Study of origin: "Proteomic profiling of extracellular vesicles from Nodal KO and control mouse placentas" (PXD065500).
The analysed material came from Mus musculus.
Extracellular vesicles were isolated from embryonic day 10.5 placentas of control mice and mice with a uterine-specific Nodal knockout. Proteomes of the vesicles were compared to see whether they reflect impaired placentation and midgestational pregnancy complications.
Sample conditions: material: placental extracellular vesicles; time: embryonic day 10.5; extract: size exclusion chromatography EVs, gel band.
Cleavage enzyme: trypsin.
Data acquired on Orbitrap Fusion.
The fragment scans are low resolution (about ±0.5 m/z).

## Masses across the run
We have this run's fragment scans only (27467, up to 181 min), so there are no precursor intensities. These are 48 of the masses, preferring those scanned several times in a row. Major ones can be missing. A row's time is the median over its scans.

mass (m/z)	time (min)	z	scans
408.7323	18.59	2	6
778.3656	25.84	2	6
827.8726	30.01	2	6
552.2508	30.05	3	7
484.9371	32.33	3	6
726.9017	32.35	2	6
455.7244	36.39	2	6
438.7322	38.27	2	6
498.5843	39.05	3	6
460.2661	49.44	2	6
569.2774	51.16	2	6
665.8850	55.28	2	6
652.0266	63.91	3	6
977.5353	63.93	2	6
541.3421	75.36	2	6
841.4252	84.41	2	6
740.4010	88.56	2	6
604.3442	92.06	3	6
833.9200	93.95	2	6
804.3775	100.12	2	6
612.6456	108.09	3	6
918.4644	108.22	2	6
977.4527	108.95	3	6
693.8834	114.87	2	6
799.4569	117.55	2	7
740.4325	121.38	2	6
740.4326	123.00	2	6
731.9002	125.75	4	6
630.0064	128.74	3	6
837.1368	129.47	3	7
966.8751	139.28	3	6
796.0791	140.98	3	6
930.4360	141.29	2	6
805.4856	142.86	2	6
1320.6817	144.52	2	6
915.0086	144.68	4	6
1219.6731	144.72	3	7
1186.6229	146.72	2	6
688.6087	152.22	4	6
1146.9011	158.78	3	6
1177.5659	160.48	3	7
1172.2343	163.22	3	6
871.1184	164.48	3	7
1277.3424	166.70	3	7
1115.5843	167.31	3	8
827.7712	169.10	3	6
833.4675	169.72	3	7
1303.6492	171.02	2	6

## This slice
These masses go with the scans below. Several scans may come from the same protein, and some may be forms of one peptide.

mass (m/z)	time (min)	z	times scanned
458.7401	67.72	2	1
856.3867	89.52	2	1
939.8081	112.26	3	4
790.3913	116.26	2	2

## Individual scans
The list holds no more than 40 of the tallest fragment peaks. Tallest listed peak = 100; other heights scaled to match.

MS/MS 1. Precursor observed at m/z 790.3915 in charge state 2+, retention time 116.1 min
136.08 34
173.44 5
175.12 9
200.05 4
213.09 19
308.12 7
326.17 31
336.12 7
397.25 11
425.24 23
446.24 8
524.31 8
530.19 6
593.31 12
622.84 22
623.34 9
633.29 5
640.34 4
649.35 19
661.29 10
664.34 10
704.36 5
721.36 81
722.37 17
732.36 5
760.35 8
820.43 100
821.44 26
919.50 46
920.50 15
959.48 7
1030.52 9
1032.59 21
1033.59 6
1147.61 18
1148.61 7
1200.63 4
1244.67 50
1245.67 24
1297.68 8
Annotated peaks:
- 136.08: immonium Y
- 308.12: a(3)
- 336.12: b(3)
- 397.25: y(3)
- 524.31: b(5)
- 622.84: y(10)²⁺
- 664.34: y(5)-H2O
- 704.36: y(11)²⁺
- 1244.67: y(10)
- 1245.67: y(10) M+1
Candidate sequences:
- TAYGMKDMERHLK: weak
From: Zinc finger protein 64 (Zfp64, Q99KE8), if the peptide is right

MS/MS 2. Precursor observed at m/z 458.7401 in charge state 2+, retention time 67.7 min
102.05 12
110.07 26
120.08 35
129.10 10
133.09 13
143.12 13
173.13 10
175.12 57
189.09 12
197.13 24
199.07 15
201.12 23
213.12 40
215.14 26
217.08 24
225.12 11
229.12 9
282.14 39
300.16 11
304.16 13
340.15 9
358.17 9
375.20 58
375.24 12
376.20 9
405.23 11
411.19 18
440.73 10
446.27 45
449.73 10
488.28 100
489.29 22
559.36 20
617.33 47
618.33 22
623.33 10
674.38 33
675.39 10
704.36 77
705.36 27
Annotated peaks:
- 175.12: y(1) or a(2)
- 282.14: b(3)-H2O
- 300.16: b(3)
- 358.17: y(3)-NH3 or y(6)²⁺
- 375.20: y(3)
- 411.19: b(4)-H2O
- 449.73: parent-H2O²⁺
- 488.28: y(4)
- 489.29: y(4) M+1
- 617.33: y(5)
- 618.33: y(5) M+1
Candidate sequences:
- DSPEILSR: weak
- DPSEILSR: weak
The peaks leave doubt about the order of one residue pair.
From: Alsin (Als2, Q920R0), if the peptide is right

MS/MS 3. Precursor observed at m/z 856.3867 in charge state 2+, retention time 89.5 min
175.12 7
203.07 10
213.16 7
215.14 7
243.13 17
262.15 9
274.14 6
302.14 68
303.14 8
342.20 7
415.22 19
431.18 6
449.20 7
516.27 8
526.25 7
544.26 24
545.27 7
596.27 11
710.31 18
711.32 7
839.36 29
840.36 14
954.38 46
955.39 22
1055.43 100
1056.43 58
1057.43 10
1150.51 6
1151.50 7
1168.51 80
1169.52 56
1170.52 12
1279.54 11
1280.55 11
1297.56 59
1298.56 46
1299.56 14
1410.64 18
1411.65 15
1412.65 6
Annotated peaks:
- 175.12: y(1)
- 415.22: b(4)
- 526.25: b(5)-NH3
- 1151.50: y(9)-H2O
- 1169.52: y(9)
- 1170.52: y(9) M+1
- 1279.54: y(10)-H2O
- 1280.55: y(10)-H2O M+1
- 1297.56: y(10)
- 1298.56: y(10) M+1
Candidate sequences:
- DLADKESLENM(ox)M(ox)QR: very strong
From: Citron Rho-interacting kinase (Cit, P49025)

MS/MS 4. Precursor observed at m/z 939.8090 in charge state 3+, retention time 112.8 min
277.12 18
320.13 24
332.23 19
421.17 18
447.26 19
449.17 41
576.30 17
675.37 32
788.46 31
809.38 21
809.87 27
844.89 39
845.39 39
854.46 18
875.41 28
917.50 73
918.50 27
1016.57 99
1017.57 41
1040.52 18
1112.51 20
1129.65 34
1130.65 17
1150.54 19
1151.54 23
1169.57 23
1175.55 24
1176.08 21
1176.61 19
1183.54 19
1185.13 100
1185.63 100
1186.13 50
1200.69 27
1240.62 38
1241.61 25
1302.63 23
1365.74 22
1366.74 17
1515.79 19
Annotated peaks:
- 788.46: y(6)
- 845.39: y(7)
- 854.46: b(8)-NH3
- 917.50: y(15)²⁺
- 1150.54: y(19)-H2O²⁺
- 1365.74: y(23)²⁺
Candidate sequences:
- SLEGLNQELEEVFVKEQGEEELLR: weak
From: Protein FAM117A (Fam117a, Q7TNF9), if the peptide is right

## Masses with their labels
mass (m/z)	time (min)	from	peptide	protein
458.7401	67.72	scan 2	DSPEILSR (uncertain)	Als2, if the peptide is right
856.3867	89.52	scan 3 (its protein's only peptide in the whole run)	DLADKESLENM(ox)M(ox)QR	Cit (rests on one peptide)
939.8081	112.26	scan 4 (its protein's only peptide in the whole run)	SLEGLNQELEEVFVKEQGEEELLR (uncertain)	Fam117a, if the peptide is right (rests on one peptide)
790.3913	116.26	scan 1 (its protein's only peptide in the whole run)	TAYGMKDMERHLK (uncertain)	Zfp64, if the peptide is right (rests on one peptide)